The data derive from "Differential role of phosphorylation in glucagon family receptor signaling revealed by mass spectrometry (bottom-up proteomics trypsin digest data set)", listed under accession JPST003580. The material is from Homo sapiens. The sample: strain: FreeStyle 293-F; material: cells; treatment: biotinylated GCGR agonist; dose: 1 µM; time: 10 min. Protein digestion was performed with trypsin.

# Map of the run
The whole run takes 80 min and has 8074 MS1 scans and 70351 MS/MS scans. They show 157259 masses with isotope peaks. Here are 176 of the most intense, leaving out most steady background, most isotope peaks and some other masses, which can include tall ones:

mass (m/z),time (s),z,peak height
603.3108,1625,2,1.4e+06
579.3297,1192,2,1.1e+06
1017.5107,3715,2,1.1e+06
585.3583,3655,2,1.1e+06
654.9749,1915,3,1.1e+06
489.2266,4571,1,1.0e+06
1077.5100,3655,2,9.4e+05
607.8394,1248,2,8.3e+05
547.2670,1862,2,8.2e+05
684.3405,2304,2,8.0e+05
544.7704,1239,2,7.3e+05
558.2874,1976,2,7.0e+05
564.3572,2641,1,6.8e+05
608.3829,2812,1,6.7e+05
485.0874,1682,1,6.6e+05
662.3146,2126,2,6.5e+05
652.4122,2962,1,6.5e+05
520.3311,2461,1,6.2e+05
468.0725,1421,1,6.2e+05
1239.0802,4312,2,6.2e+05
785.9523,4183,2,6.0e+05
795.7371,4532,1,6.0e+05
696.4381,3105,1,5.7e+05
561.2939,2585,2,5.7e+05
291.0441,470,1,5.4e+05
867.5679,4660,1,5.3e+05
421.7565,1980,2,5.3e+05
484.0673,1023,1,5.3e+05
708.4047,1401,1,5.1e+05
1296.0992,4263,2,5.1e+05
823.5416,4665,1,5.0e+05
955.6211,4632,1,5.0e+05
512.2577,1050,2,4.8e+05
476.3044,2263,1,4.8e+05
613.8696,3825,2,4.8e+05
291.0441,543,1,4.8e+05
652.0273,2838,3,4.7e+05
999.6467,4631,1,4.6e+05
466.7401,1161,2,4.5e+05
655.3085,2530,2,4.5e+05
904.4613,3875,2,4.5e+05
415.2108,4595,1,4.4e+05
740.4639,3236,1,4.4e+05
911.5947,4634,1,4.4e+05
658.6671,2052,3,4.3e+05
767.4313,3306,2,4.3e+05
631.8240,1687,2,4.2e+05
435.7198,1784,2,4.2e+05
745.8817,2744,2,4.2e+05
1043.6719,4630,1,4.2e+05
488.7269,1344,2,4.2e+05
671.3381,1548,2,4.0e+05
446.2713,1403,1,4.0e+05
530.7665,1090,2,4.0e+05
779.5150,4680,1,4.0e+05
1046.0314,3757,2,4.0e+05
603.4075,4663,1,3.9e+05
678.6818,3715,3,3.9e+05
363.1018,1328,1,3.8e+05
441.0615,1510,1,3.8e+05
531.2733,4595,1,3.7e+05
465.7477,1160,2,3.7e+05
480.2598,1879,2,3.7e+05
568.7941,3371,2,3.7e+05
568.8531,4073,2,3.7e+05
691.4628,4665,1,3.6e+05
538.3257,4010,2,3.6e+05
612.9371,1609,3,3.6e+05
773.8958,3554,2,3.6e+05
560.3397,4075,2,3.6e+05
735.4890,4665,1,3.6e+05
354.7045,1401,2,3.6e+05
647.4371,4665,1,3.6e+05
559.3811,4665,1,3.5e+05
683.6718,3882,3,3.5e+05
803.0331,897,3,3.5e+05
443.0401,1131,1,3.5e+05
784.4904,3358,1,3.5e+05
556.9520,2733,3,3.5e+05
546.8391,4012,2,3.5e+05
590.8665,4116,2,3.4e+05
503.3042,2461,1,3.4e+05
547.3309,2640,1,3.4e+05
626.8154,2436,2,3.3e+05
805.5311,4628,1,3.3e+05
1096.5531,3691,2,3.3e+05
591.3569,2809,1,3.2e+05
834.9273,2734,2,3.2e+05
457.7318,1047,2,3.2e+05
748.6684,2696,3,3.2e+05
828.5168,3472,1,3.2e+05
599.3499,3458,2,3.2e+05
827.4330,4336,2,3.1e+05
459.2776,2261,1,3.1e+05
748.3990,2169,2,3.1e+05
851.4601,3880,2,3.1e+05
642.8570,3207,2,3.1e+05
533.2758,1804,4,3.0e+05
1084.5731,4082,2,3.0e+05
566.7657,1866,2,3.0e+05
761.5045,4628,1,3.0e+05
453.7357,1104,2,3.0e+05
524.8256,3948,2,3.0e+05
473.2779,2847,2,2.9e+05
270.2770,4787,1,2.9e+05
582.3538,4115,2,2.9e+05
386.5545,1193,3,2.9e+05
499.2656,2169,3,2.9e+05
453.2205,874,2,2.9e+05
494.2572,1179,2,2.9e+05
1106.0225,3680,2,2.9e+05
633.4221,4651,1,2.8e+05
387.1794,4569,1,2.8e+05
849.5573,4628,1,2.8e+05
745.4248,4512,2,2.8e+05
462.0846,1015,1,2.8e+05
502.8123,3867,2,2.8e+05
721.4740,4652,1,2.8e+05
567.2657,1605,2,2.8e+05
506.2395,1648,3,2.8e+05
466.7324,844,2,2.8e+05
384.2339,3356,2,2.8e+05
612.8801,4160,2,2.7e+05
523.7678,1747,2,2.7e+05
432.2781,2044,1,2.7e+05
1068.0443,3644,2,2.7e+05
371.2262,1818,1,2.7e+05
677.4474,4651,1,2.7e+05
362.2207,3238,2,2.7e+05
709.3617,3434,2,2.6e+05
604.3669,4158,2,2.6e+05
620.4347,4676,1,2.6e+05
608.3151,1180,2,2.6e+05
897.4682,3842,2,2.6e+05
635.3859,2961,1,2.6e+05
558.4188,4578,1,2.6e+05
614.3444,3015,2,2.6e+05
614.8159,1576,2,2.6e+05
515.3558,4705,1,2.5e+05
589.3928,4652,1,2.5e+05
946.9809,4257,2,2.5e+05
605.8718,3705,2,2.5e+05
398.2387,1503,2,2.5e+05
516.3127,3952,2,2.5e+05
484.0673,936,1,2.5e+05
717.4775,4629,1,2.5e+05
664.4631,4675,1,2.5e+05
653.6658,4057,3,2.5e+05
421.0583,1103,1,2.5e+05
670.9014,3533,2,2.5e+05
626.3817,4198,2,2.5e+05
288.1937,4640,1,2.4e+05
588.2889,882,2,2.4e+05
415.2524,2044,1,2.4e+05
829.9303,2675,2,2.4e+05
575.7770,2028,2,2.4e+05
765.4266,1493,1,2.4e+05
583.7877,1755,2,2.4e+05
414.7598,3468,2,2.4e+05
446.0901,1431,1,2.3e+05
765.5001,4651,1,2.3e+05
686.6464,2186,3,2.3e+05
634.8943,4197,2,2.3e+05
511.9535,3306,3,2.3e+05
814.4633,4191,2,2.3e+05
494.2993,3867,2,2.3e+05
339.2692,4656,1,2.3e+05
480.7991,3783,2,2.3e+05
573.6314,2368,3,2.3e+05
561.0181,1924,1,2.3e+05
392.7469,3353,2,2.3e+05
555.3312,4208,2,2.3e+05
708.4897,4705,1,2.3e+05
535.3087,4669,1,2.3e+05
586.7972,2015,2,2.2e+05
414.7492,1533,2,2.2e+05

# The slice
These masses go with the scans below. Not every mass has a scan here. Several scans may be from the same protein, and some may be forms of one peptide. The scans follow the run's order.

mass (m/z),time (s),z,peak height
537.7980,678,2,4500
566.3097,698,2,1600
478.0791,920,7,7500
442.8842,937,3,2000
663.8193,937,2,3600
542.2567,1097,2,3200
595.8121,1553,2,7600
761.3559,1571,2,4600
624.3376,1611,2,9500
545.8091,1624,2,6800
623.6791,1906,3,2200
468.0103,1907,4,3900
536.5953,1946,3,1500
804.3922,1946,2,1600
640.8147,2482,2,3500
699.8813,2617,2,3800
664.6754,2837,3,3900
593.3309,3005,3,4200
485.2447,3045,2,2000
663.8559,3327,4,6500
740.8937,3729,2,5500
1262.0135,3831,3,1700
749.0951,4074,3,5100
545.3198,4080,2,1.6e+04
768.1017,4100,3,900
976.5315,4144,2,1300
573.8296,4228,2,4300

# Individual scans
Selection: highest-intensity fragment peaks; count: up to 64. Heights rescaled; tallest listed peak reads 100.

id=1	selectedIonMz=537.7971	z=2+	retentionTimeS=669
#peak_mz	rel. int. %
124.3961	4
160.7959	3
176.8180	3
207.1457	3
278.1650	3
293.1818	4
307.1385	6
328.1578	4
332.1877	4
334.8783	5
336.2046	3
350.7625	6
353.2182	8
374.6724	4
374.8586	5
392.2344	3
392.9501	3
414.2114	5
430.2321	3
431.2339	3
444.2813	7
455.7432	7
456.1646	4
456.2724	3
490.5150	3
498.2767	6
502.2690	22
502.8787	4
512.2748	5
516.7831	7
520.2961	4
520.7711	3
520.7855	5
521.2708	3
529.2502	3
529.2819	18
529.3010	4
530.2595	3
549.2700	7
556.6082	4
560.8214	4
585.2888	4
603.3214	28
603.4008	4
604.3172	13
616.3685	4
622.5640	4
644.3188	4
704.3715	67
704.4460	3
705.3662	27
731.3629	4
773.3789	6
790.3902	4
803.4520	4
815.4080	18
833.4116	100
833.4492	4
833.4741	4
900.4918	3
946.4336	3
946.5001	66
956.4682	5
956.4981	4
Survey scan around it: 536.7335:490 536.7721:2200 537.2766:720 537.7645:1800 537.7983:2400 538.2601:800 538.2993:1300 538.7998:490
Possible peptides:
1) KLETTAQQR (99%)
Labelled peaks:
mz,ion
431.2339,y(3)
502.2690,y(4)
603.3214,y(5)
704.3715,y(6)
833.4116,y(7)
946.5001,y(8)
900.4918,b(8)
414.2114,y(3)-NH3
815.4080,y(7)-H2O
353.2182,b(3)-H2O
278.1650,b(5)-H2O^2
529.2819,precursor-NH3^2

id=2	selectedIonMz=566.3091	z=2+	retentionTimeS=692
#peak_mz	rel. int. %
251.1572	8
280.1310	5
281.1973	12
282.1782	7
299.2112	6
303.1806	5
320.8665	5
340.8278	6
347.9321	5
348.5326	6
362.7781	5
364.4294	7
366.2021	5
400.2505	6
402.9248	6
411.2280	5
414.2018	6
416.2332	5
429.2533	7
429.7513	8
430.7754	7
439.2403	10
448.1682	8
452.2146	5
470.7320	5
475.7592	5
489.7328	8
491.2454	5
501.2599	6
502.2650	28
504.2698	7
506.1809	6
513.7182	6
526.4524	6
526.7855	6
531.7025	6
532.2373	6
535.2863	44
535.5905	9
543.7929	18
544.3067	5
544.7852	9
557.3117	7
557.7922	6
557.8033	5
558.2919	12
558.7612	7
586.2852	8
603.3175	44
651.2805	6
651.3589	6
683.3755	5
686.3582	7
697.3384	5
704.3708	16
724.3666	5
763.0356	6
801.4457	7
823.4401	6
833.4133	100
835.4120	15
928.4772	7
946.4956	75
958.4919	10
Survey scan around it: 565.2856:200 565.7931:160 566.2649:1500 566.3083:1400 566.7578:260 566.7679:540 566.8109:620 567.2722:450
Compared with scan 1, the neutral mass is about 57.02 Da heavier. Recurring here: scan 1's y(4), y(5), y(6), y(7) and y(8).
Possible peptides:
1) [+57.0215]-KLETTAQQR (85%)
2) something else (15%)
Labelled peaks:
mz,ion
303.1806,y(2)
502.2650,y(4)
603.3175,y(5)
704.3708,y(6)
833.4133,y(7)
946.4956,y(8)
299.2112,b(2)
414.2018,y(3)-NH3
586.2852,y(5)-NH3
686.3582,y(6)-H2O
928.4772,y(8)-H2O
281.1973,b(2)-H2O
282.1782,b(2)-NH3
411.2280,b(3)-NH3
683.3755,b(6)-H2O
470.7320,b(8)-NH3^2
400.2505,a(3)
557.3117,precursor-H2O^2
557.7922,precursor-NH3^2

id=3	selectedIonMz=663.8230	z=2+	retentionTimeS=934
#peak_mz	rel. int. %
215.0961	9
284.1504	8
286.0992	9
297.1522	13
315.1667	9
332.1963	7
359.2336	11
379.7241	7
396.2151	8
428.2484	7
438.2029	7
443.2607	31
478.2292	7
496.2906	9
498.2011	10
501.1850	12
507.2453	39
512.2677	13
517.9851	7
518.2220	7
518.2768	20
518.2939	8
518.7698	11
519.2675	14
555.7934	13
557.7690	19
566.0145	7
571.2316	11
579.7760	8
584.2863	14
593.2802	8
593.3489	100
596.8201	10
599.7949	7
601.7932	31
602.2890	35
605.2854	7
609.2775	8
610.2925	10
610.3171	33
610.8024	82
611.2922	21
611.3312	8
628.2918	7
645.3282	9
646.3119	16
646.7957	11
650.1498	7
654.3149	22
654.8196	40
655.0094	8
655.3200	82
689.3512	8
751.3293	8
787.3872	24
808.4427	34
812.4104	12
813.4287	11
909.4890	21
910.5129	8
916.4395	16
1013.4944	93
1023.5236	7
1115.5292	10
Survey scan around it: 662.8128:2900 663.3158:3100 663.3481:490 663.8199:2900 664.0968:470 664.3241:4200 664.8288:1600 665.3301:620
Possible peptides:
1) ESSNTSQPHLAR (99%)
Labelled peaks:
mz,ion
359.2336,y(3)
496.2906,y(4)
593.3489,y(5)
808.4427,y(7)
909.4890,y(8)
1023.5236,y(9)
512.2677,y(9)^2
555.7934,y(10)^2
396.2151,y(7)-NH3^2
286.0992,b(3)-H2O
501.1850,b(5)-H2O
654.8196,precursor-H2O^2
655.3200,precursor-NH3^2
Another precursor seems to contribute: AAATPESQEPQAK [z=2] - b(4) 315.1667, y(4) 443.2607, b(7) 628.2918, y(7) 787.3872

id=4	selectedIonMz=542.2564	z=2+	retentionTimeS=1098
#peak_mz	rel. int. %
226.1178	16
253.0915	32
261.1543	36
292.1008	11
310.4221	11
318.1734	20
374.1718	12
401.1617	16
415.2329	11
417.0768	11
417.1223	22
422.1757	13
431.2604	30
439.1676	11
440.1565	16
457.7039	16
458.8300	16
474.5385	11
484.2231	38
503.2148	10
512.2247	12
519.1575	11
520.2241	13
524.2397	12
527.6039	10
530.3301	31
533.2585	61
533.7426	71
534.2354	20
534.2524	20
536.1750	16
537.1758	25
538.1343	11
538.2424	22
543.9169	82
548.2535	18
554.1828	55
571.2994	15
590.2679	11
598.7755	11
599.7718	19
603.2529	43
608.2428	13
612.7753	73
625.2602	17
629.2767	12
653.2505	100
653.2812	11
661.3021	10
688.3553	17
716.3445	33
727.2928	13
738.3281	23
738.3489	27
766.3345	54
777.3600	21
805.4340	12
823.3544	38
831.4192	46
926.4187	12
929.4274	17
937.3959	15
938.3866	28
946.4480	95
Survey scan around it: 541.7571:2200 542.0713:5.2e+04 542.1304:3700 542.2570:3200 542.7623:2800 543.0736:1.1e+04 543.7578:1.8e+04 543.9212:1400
Possible peptides:
1) HDGEDVLGNK (99%)
Labelled peaks:
mz,ion
261.1543,y(2)
318.1734,y(3)
431.2604,y(4)
530.3301,y(5)
831.4192,y(8)
946.4480,y(9)
253.0915,b(2)
554.1828,b(5)
653.2505,b(6)
766.3345,b(7)
823.3544,b(8)
937.3959,b(9)
929.4274,y(9)-NH3
292.1008,b(3)-H2O
536.1750,b(5)-H2O
625.2602,a(6)
533.7426,precursor-NH3^2
417.1223,int DGED

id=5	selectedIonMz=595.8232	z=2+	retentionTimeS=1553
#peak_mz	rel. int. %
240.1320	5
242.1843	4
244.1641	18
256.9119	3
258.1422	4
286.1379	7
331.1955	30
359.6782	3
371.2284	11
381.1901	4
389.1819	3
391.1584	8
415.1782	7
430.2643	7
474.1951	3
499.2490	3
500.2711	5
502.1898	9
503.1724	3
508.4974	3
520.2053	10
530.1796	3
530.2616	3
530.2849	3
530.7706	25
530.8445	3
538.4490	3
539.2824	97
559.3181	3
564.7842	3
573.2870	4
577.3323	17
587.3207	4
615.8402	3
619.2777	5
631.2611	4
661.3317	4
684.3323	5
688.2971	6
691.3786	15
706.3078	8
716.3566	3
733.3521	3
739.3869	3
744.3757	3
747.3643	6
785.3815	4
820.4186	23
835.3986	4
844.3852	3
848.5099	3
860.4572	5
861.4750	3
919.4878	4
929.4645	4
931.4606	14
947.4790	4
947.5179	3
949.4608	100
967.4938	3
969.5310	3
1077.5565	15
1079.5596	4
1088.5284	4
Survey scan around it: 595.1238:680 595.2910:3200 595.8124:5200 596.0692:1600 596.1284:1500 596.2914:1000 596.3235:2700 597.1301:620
Possible peptides:
1) IKEENFVSPK (99%)
Labelled peaks:
mz,ion
244.1641,y(2)
331.1955,y(3)
430.2643,y(4)
577.3323,y(5)
691.3786,y(6)
820.4186,y(7)
949.4608,y(8)
1077.5565,y(9)
539.2824,y(9)^2
242.1843,b(2)
371.2284,b(3)
500.2711,b(4)
381.1901,b(6)^2
860.4572,b(7)
947.4790,b(8)
559.3181,y(5)-H2O
931.4606,y(8)-H2O
530.7706,y(9)-NH3^2
929.4645,b(8)-H2O
919.4878,a(8)
240.1320,int KE-H2O
258.1422,int KE
391.1584,int ENF
520.2053,int EENF

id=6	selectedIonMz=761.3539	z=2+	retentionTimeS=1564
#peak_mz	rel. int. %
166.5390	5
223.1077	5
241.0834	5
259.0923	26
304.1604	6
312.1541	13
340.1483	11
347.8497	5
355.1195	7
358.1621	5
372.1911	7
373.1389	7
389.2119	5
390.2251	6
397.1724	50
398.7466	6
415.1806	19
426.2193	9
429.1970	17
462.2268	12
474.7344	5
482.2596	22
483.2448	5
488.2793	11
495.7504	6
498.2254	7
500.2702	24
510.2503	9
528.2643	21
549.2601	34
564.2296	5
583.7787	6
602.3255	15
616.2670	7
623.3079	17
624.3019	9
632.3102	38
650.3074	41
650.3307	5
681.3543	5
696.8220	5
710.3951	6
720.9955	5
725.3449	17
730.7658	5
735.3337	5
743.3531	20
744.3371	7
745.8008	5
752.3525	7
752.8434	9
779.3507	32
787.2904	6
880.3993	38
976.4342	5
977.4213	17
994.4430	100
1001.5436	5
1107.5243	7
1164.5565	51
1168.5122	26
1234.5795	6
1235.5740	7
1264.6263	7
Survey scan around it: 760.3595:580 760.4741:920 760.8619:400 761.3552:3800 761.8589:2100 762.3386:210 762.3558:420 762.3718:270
Possible peptides:
1) EEVGINTETSSAER (99%)
Labelled peaks:
mz,ion
304.1604,y(2)
462.2268,y(4)
549.2601,y(5)
650.3074,y(6)
779.3507,y(7)
880.3993,y(8)
994.4430,y(9)
1107.5243,y(10)
632.3102,y(12)^2
259.0923,b(2)
358.1621,b(3)
415.1806,b(4)
528.2643,b(5)
743.3531,b(7)
976.4342,y(9)-H2O
977.4213,y(9)-NH3
623.3079,y(12)-H2O^2
241.0834,b(2)-H2O
340.1483,b(3)-H2O
397.1724,b(4)-H2O
510.2503,b(5)-H2O
624.3019,b(6)-H2O
725.3449,b(7)-H2O
500.2702,a(5)
752.3525,precursor-H2O^2
752.8434,precursor-NH3^2

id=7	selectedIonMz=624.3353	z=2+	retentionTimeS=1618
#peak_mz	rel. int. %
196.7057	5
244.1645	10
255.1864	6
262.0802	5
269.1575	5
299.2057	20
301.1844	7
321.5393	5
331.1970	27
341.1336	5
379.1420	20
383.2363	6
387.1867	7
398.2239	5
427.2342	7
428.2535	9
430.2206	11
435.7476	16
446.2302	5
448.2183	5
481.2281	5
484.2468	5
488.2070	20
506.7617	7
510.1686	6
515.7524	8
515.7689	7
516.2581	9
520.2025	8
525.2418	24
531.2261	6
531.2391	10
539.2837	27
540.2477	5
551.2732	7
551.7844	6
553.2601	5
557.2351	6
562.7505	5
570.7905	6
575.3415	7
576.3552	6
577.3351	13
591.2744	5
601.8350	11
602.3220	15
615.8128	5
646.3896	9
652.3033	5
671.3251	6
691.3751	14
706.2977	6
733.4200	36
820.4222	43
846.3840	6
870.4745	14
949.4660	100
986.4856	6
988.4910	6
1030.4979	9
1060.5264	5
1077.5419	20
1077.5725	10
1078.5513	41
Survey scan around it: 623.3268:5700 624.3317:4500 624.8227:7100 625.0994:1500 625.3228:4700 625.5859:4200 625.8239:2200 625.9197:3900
Against scan 5, the neutral mass is about 57.02 Da heavier. Recurring here: that scan's y(2), y(3), y(5), y(6), y(7), y(8), y(9) and y(9)^2. Shifted by that mass: scan 5's b(2) to 299.2057, b(3) to 428.2535.
Possible peptides:
1) [+57.0215]-IKEENFVSPK (90%)
Labelled peaks:
mz,ion
244.1645,y(2)
331.1970,y(3)
577.3351,y(5)
691.3751,y(6)
820.4222,y(7)
949.4660,y(8)
1077.5725,y(9)
539.2837,y(9)^2
299.2057,b(2)
428.2535,b(3)
671.3251,b(5)
551.2732,b(9)^2
1060.5264,y(9)-NH3
986.4856,b(8)-H2O
615.8128,precursor-NH3^2
387.1867,int KEE
448.2183,int NFVS
520.2025,int EENF

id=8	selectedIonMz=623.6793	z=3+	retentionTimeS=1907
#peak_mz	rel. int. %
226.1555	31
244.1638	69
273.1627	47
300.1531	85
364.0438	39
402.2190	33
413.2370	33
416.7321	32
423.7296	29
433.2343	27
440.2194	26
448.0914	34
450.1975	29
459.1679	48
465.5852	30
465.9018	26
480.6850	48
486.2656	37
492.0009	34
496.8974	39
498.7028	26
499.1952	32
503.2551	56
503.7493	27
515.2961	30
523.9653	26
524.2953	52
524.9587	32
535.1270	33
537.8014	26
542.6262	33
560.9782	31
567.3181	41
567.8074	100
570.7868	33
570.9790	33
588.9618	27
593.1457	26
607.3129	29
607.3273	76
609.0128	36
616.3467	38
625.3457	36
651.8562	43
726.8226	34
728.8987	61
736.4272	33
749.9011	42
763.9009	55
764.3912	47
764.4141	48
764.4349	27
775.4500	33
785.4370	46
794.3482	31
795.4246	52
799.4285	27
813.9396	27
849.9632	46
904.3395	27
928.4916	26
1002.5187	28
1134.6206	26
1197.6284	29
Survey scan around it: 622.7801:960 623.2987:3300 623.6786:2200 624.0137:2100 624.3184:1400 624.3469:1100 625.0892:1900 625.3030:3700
Possible peptides:
1) [+57.0215]-IELHGKPIEVEHSVPK (85%)
2) something else (15%)
Labelled peaks:
mz,ion
244.1638,y(2)
567.3181,y(5)
795.4246,y(7)
1134.6206,y(10)
567.8074,y(10)^2
728.8987,y(13)^2
486.2656,y(13)^3
785.4370,y(14)^2
849.9632,y(15)^2
300.1531,b(2)
413.2370,b(3)
607.3129,b(5)
416.7321,b(7)^2
537.8014,b(9)^2
651.8562,b(11)^2
763.9009,b(13)^2
226.1555,y(2)-H2O

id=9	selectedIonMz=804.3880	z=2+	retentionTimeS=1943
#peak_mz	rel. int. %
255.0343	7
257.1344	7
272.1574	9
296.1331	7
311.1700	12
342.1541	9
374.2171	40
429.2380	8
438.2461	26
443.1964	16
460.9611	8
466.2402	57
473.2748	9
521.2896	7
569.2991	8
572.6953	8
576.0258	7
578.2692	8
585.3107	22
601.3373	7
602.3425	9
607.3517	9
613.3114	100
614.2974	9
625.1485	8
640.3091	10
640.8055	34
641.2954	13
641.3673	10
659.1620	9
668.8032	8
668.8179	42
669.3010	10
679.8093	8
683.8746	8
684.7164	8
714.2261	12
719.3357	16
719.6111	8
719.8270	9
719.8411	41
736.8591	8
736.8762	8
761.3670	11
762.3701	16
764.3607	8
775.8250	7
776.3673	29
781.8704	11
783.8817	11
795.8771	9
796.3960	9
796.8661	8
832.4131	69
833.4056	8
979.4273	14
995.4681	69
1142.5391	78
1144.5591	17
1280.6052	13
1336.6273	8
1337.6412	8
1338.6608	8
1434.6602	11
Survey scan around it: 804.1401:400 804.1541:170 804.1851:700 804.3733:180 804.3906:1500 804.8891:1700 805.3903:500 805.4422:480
Possible peptides:
1) [+57.0215]-ITGHFYAC[+57.0215]QVAQR (85%)
2) something else (15%)
Labelled peaks:
mz,ion
374.2171,y(3)
473.2748,y(4)
601.3373,y(5)
761.3670,y(6)
832.4131,y(7)
995.4681,y(8)
1142.5391,y(9)
640.3091,y(10)^2
1336.6273,y(11)
668.8179,y(11)^2
719.3357,y(12)^2
272.1574,b(2)
466.2402,b(4)
613.3114,b(5)
776.3673,b(6)
311.1700,b(3)-H2O
438.2461,a(4)
585.3107,a(5)
795.8771,precursor-NH3^2
296.1331,int TGH
342.1541,int GHF
1337.6412,y(11) isotope

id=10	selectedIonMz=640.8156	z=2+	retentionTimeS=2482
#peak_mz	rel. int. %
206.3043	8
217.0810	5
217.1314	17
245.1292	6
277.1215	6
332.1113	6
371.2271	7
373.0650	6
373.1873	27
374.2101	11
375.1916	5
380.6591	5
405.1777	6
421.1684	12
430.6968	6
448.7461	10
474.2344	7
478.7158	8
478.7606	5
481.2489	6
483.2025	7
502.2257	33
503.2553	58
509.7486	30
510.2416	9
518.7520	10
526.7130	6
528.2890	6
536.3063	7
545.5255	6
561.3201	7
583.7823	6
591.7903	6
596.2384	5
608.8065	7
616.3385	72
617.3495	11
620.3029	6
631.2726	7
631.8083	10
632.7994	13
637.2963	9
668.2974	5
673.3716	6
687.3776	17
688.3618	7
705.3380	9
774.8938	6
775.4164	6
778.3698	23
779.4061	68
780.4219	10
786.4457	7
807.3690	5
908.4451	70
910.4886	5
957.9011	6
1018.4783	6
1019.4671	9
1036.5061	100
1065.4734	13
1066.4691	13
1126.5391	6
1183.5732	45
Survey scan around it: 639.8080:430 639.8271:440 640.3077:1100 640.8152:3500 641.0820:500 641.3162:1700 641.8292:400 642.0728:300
Possible peptides:
1) PFQEYLEAQR (99%)
Labelled peaks:
mz,ion
374.2101,y(3)
503.2553,y(4)
616.3385,y(5)
779.4061,y(6)
908.4451,y(7)
1036.5061,y(8)
518.7520,y(8)^2
1183.5732,y(9)
245.1292,b(2)
373.1873,b(3)
502.2257,b(4)
778.3698,b(6)
1018.4783,y(8)-H2O
1019.4671,y(8)-NH3
509.7486,y(8)-H2O^2
510.2416,y(8)-NH3^2
583.7823,y(9)-NH3^2
217.1314,a(2)
474.2344,a(4)
631.8083,precursor-H2O^2
405.1777,int FQE
421.1684,int QEY

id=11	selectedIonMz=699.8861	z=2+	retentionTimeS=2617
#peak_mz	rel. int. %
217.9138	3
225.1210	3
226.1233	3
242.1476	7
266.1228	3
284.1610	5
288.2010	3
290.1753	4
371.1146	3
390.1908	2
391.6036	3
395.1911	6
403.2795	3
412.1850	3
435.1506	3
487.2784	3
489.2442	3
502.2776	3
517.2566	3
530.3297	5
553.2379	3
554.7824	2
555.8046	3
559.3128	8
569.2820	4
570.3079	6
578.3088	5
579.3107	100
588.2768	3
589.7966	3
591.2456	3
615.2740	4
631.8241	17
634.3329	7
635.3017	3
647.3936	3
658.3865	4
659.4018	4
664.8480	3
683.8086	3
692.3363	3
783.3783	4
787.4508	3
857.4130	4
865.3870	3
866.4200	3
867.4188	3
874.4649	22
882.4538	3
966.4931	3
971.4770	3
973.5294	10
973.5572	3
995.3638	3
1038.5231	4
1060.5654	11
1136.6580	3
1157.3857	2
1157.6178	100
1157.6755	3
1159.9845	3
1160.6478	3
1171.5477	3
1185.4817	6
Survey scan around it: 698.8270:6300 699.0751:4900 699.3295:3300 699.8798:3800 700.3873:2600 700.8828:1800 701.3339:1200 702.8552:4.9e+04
Possible peptides:
1) LQPSVSEQELLR (99%)
Labelled peaks:
mz,ion
288.2010,y(2)
530.3297,y(4)
658.3865,y(5)
874.4649,y(7)
973.5294,y(8)
1060.5654,y(9)
1157.6178,y(10)
579.3107,y(10)^2
242.1476,b(2)
570.3079,y(10)-H2O^2
634.3329,y(11)-H2O^2
225.1210,b(2)-NH3
284.1610,int PSV

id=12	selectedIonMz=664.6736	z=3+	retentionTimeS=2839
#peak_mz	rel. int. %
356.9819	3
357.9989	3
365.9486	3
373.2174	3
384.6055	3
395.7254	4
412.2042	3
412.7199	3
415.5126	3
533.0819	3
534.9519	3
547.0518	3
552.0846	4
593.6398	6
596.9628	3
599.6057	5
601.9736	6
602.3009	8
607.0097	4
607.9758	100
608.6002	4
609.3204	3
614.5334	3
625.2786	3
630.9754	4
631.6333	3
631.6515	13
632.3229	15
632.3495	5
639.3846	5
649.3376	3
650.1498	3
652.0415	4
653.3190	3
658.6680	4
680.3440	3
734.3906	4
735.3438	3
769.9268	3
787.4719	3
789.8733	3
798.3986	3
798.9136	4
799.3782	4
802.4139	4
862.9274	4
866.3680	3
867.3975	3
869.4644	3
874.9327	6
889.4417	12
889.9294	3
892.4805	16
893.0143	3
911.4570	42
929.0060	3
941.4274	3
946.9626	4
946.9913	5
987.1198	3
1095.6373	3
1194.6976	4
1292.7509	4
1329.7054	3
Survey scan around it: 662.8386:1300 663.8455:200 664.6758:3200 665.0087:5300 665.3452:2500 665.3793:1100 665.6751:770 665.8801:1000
Possible peptides: not identified

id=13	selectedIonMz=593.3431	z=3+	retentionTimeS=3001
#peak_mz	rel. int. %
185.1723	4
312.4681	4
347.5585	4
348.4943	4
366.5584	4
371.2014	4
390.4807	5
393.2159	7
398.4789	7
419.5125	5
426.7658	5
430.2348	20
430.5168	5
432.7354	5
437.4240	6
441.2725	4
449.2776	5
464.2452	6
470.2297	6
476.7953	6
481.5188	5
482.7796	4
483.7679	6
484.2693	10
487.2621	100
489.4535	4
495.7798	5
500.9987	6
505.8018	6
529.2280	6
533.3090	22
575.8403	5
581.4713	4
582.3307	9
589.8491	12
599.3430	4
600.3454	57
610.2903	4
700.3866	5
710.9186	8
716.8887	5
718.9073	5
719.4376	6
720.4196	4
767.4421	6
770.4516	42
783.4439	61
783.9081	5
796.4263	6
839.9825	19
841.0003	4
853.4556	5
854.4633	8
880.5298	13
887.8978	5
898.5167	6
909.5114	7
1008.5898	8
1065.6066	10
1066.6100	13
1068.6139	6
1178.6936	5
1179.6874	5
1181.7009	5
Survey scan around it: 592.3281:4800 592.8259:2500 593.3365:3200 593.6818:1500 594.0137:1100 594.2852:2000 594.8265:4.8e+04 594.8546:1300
Possible peptides:
1) VLETRPALQGLLGPGTR (99%)
Labelled peaks:
mz,ion
430.2348,y(4)
487.2621,y(5)
600.3454,y(6)
770.4516,y(8)
898.5167,y(9)
1179.6874,y(12)
783.4439,y(15)^2
839.9825,y(16)^2
599.3430,b(5)
767.4421,b(7)
880.5298,b(8)
1008.5898,b(9)
1065.6066,b(10)
533.3090,b(10)^2
1178.6936,b(11)
589.8491,b(11)^2
470.2297,y(5)-NH3
582.3307,b(5)-NH3

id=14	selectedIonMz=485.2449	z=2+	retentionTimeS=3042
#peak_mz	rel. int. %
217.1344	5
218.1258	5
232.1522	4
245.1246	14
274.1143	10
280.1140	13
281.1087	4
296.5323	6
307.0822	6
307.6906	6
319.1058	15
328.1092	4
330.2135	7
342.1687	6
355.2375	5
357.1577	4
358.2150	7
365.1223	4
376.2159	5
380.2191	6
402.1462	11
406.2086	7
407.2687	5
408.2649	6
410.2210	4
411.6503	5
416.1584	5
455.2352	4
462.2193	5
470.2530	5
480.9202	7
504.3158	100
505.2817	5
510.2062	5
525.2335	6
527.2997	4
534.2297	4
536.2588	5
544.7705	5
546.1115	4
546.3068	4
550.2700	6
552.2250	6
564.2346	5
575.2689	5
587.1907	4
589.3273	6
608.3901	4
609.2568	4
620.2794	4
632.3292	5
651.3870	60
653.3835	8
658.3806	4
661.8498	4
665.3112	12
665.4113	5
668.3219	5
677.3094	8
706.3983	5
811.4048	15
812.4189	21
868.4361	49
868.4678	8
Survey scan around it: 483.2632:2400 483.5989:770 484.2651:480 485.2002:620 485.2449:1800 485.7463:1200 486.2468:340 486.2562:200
Possible peptides:
1) TGC[+57.0215]FPFIK (99%)
Labelled peaks:
mz,ion
407.2687,y(3)
504.3158,y(4)
651.3870,y(5)
811.4048,y(6)
406.2086,y(6)^2
868.4361,y(7)
319.1058,b(3)
505.2817,int FPFI
552.2250,int C[+57.0215]FPF

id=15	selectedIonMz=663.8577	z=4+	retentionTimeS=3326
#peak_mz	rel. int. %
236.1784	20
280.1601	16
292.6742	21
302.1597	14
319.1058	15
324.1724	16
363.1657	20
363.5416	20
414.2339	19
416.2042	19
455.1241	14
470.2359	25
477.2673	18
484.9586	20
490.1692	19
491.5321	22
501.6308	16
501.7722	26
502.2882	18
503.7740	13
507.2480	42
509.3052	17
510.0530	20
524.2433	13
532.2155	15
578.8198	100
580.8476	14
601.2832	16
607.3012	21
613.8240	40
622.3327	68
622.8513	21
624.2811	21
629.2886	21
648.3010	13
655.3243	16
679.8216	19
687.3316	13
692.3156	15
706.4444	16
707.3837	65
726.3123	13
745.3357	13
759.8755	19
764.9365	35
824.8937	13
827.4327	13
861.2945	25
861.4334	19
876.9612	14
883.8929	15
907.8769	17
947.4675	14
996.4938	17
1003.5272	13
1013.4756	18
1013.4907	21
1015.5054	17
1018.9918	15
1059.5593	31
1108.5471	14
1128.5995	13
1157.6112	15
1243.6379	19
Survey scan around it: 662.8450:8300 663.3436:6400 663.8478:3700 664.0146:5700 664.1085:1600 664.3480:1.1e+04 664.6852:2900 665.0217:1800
Possible peptides:
1) AIGSSPLGSGEGLLGLSPGPNGHSHLLK (90%)
Labelled peaks:
mz,ion
501.7722,y(9)^2
1059.5593,y(10)
578.8198,y(11)^2
1243.6379,y(12)
622.3327,y(12)^2
707.3837,y(14)^2
827.4327,b(10)
1013.4907,b(12)
613.8240,y(12)-NH3^2
1108.5471,b(13)-H2O

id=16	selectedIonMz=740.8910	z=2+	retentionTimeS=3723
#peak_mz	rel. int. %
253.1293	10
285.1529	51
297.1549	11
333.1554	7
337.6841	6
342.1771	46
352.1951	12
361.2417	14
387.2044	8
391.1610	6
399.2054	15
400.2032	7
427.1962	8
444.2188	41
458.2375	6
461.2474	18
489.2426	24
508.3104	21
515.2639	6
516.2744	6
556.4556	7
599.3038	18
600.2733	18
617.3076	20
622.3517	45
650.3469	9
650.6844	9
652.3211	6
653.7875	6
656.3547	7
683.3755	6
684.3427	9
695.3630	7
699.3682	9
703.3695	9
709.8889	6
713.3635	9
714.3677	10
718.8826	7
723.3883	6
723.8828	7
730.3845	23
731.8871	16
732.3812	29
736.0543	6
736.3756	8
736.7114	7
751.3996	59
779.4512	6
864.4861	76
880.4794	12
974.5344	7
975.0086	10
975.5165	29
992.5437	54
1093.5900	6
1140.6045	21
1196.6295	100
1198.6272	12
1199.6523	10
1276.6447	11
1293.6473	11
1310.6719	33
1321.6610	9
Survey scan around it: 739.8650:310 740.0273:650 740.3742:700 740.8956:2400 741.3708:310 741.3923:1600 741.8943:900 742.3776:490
Possible peptides:
1) [+57.0215]-LNGFQLENFTLK (70%)
2) something else (30%)
Labelled peaks:
mz,ion
361.2417,y(3)
508.3104,y(4)
622.3517,y(5)
751.3996,y(6)
864.4861,y(7)
992.5437,y(8)
1196.6295,y(10)
1310.6719,y(11)
285.1529,b(2)
342.1771,b(3)
489.2426,b(4)
617.3076,b(5)
730.3845,b(6)
974.5344,y(8)-H2O
975.5165,y(8)-NH3
1293.6473,y(11)-NH3
599.3038,b(5)-H2O
600.2733,b(5)-NH3
713.3635,b(6)-NH3
461.2474,a(4)
731.8871,precursor-H2O^2
732.3812,precursor-NH3^2
333.1554,int GFQ
391.1610,int ENF

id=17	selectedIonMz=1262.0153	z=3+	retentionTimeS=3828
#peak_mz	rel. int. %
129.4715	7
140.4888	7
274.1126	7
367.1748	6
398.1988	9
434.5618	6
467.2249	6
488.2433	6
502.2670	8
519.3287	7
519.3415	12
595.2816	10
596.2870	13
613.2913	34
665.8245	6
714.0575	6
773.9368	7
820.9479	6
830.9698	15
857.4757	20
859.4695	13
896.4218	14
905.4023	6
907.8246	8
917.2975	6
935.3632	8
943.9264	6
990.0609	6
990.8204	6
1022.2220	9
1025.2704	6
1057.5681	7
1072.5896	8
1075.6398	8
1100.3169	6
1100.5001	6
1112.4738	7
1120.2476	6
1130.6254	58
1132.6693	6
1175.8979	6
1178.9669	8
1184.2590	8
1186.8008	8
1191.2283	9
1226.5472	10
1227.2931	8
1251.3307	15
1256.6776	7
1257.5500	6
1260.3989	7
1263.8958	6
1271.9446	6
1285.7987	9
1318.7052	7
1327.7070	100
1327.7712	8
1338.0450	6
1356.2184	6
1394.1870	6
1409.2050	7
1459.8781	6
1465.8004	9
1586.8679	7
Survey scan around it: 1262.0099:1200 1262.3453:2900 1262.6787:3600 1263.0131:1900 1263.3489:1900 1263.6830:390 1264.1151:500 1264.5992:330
Possible peptides: unassigned

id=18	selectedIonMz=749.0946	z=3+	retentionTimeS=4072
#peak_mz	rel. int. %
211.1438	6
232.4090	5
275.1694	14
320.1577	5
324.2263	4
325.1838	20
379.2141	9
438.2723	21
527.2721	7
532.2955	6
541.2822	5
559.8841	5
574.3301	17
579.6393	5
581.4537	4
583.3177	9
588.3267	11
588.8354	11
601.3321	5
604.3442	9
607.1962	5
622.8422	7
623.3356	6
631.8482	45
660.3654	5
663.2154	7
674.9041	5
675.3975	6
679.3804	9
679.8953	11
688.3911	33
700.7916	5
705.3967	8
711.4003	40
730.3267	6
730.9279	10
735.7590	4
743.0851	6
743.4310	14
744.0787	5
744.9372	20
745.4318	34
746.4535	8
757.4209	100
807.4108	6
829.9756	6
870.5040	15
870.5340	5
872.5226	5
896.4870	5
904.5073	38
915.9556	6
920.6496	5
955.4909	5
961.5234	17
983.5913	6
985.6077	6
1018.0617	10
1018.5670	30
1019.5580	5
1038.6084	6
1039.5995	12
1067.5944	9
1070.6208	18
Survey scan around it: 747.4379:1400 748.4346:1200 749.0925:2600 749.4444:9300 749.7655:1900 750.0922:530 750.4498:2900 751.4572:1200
Possible peptides:
1) IPLNPYLNLHSLLPASNLAGK (99%)
Labelled peaks:
mz,ion
275.1694,y(3)
660.3654,y(7)
757.4209,y(8)
379.2141,y(8)^2
870.5040,y(9)
983.5913,y(10)
1070.6208,y(11)
604.3442,y(12)^2
904.5073,y(17)^2
961.5234,y(18)^2
1018.0617,y(19)^2
711.4003,y(20)^3
211.1438,b(2)
324.2263,b(3)
438.2723,b(4)
1038.6084,b(9)
588.3267,b(10)^2
631.8482,b(11)^2
688.3911,b(12)^2
744.9372,b(13)^2
622.8422,b(11)-H2O^2
623.3356,b(11)-NH3^2
679.3804,b(12)-H2O^2
743.0851,precursor-H2O^3
743.4310,precursor-NH3^3
601.3321,int PYLNL

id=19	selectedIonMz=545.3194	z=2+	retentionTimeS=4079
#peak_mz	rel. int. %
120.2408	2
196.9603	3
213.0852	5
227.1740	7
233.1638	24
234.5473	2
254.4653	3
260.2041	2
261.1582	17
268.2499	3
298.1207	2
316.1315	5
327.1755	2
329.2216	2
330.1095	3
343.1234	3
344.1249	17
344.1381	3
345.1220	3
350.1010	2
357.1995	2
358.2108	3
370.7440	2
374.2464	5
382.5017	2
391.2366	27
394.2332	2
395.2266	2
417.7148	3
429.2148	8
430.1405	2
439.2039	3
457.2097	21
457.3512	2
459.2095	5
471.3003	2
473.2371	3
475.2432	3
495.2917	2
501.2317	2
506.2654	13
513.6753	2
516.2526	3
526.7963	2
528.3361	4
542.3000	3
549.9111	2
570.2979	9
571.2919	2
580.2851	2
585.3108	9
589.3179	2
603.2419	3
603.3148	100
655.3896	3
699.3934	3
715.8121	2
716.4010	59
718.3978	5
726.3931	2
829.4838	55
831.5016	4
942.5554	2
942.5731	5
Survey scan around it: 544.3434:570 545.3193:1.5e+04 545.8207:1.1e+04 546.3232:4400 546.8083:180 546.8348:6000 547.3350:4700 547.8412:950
Possible peptides:
1) FLILPDMLK (99%)
Labelled peaks:
mz,ion
391.2366,y(3)
506.2654,y(4)
603.3148,y(5)
716.4010,y(6)
829.4838,y(7)
942.5731,y(8)
261.1582,b(2)
374.2464,b(3)
585.3108,y(5)-H2O
233.1638,a(2)
213.0852,int PD
227.1740,int LI
344.1249,int PDM
457.2097,int LPDM

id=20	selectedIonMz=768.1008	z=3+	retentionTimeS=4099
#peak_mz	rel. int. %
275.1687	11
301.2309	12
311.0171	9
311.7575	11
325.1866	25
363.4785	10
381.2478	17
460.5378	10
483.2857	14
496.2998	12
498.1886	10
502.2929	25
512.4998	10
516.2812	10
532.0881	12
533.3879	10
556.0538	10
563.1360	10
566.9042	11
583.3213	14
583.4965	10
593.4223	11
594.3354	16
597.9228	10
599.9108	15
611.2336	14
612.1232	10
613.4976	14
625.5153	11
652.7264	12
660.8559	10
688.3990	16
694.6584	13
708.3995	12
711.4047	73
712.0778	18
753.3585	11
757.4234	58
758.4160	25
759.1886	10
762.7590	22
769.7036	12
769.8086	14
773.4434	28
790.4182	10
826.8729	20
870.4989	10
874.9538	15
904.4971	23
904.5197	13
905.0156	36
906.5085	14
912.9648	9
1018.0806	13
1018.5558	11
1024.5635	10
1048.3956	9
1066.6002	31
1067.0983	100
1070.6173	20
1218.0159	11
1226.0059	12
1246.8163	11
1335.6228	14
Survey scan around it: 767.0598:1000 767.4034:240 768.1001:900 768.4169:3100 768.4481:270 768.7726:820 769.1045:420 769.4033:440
Possible peptides:
1) [+57.0215]-IPLNPYLNLHSLLPASNLAGK (40%)
2) something else (60%)
Labelled peaks:
mz,ion
275.1687,y(3)
502.2929,y(5)
757.4234,y(8)
870.4989,y(9)
1070.6173,y(11)
904.4971,y(17)^2
1018.0806,y(19)^2
1066.6002,y(20)^2
381.2478,b(3)
773.4434,b(13)^2
483.2857,y(10)-H2O^2
708.3995,b(12)-NH3^2
325.1866,int PLN

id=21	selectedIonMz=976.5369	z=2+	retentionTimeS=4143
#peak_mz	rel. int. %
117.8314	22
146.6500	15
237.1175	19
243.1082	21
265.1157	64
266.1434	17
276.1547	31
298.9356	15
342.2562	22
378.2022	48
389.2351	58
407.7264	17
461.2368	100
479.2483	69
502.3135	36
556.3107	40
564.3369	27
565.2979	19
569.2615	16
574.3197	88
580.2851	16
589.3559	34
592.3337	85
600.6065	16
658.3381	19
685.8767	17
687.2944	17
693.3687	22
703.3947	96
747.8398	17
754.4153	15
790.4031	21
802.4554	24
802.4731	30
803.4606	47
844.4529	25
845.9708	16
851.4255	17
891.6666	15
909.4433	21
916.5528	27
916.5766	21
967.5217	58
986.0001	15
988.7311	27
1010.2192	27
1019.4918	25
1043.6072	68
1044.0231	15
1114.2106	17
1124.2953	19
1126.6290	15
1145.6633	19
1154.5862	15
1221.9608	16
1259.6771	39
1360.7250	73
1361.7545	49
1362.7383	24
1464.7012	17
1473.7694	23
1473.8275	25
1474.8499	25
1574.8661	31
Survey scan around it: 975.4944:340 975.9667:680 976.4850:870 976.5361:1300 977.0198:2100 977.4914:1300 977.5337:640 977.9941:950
Possible peptides:
1) TYLTITDTQLVNSLLEK (99%)
Labelled peaks:
mz,ion
276.1547,y(2)
389.2351,y(3)
502.3135,y(4)
589.3559,y(5)
703.3947,y(6)
802.4731,y(7)
1043.6072,y(9)
1259.6771,y(11)
1360.7250,y(12)
1473.8275,y(13)
1574.8661,y(14)
265.1157,b(2)
378.2022,b(3)
479.2483,b(4)
592.3337,b(5)
693.3687,b(6)
909.4433,b(8)
1126.6290,y(10)-H2O
461.2368,b(4)-H2O
574.3197,b(5)-H2O
790.4031,b(7)-H2O
1019.4918,b(9)-H2O
564.3369,a(5)
967.5217,precursor-H2O^2

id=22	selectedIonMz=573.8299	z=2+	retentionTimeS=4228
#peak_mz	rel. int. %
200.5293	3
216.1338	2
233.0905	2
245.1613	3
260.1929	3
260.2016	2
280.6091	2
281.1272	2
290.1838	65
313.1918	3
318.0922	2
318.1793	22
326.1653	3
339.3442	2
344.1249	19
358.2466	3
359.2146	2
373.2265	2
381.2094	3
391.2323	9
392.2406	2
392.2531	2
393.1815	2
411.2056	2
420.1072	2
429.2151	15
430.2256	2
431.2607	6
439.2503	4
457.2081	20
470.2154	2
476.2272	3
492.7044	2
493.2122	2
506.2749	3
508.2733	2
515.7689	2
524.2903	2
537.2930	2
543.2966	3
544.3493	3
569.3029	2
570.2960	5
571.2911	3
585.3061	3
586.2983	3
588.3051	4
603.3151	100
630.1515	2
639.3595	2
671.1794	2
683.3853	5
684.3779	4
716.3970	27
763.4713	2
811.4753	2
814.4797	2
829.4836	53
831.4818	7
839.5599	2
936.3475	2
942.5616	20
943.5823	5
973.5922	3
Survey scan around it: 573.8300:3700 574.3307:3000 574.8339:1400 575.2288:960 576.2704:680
Against scan 19, this peptide measures about 57.02 Da heavier. Shared peaks include scan 19's y(3), y(5), y(6), y(7) and y(8). Shifted by that mass: that scan's b(2) to 318.1793, b(3) to 431.2607.
Possible peptides:
1) [+57.0215]-FLILPDMLK (85%)
2) something else (15%)
Labelled peaks:
mz,ion
260.1929,y(2)
391.2323,y(3)
603.3151,y(5)
716.3970,y(6)
829.4836,y(7)
942.5616,y(8)
318.1793,b(2)
431.2607,b(3)
544.3493,b(4)
373.2265,y(3)-H2O
585.3061,y(5)-H2O
586.2983,y(5)-NH3
811.4753,y(7)-H2O
290.1838,a(2)
344.1249,int PDM
439.2503,int ILPD
457.2081,int LPDM

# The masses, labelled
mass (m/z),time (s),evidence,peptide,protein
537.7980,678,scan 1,KLETTAQQR,WRN
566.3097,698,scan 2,[+57.0215]-KLETTAQQR,WRN
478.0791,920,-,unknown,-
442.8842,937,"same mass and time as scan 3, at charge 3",ESSNTSQPHLAR,PEX6
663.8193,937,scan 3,ESSNTSQPHLAR,PEX6
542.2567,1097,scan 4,HDGEDVLGNK,WRN
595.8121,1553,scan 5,IKEENFVSPK,IGF2BP3
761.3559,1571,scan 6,EEVGINTETSSAER,WRN
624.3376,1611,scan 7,[+57.0215]-IKEENFVSPK,IGF2BP3
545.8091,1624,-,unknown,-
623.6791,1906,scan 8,[+57.0215]-IELHGKPIEVEHSVPK,IGF2BP3
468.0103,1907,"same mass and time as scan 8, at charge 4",[+57.0215]-IELHGKPIEVEHSVPK,IGF2BP3
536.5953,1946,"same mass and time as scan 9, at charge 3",[+57.0215]-ITGHFYAC[+57.0215]QVAQR,IGF2BP3
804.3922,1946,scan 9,[+57.0215]-ITGHFYAC[+57.0215]QVAQR,IGF2BP3
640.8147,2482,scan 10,PFQEYLEAQR,VMP1
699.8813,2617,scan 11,LQPSVSEQELLR,PEX6
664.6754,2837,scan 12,unknown,-
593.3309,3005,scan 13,VLETRPALQGLLGPGTR,PEX6
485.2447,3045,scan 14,TGC[+57.0215]FPFIK,C15orf61
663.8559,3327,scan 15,AIGSSPLGSGEGLLGLSPGPNGHSHLLK,RAVER1 (or a close relative)
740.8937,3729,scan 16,[+57.0215]-LNGFQLENFTLK (uncertain),"IGF2BP3, if the peptide is right"
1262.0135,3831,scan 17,unknown,-
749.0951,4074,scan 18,IPLNPYLNLHSLLPASNLAGK,RAVER1
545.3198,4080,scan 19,FLILPDMLK,SNRPD3
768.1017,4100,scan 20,[+57.0215]-IPLNPYLNLHSLLPASNLAGK (only a guess),"RAVER1, if the peptide is right"
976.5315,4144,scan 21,TYLTITDTQLVNSLLEK,RRP12
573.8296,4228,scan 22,[+57.0215]-FLILPDMLK,SNRPD3

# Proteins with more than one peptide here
- Scans 1, 2, 4 and 6: 3 peptides of Bifunctional 3'-5' exonuclease/ATP-dependent helicase WRN (WRN, Q14191). These scans cover residues 5-13, 357-366 and 1390-1403 of its 1432 residues.
- Scans 3, 11 and 13: 3 peptides of Peroxisomal ATPase PEX6 (PEX6, Q13608). These scans cover residues 138-154, 230-241 and 958-969 of its 980 residues.
- Scans 5, 7, 8 and 9: 3 peptides of Insulin-like growth factor 2 mRNA-binding protein 3 (IGF2BP3, O00425). These scans cover residues 61-76, 474-483 and 539-551 of its 579 residues. Scan 16 may belong here too.
- Scans 15 and 18: 2 peptides of Isoform 2 of Ribonucleoprotein PTB-binding 1 (RAVER1, Q8IY67-2). These scans cover residues 504-524 and 664-691 of its 739 residues. 1 of the peptides could also come from a close relative. Scan 20 may belong here too.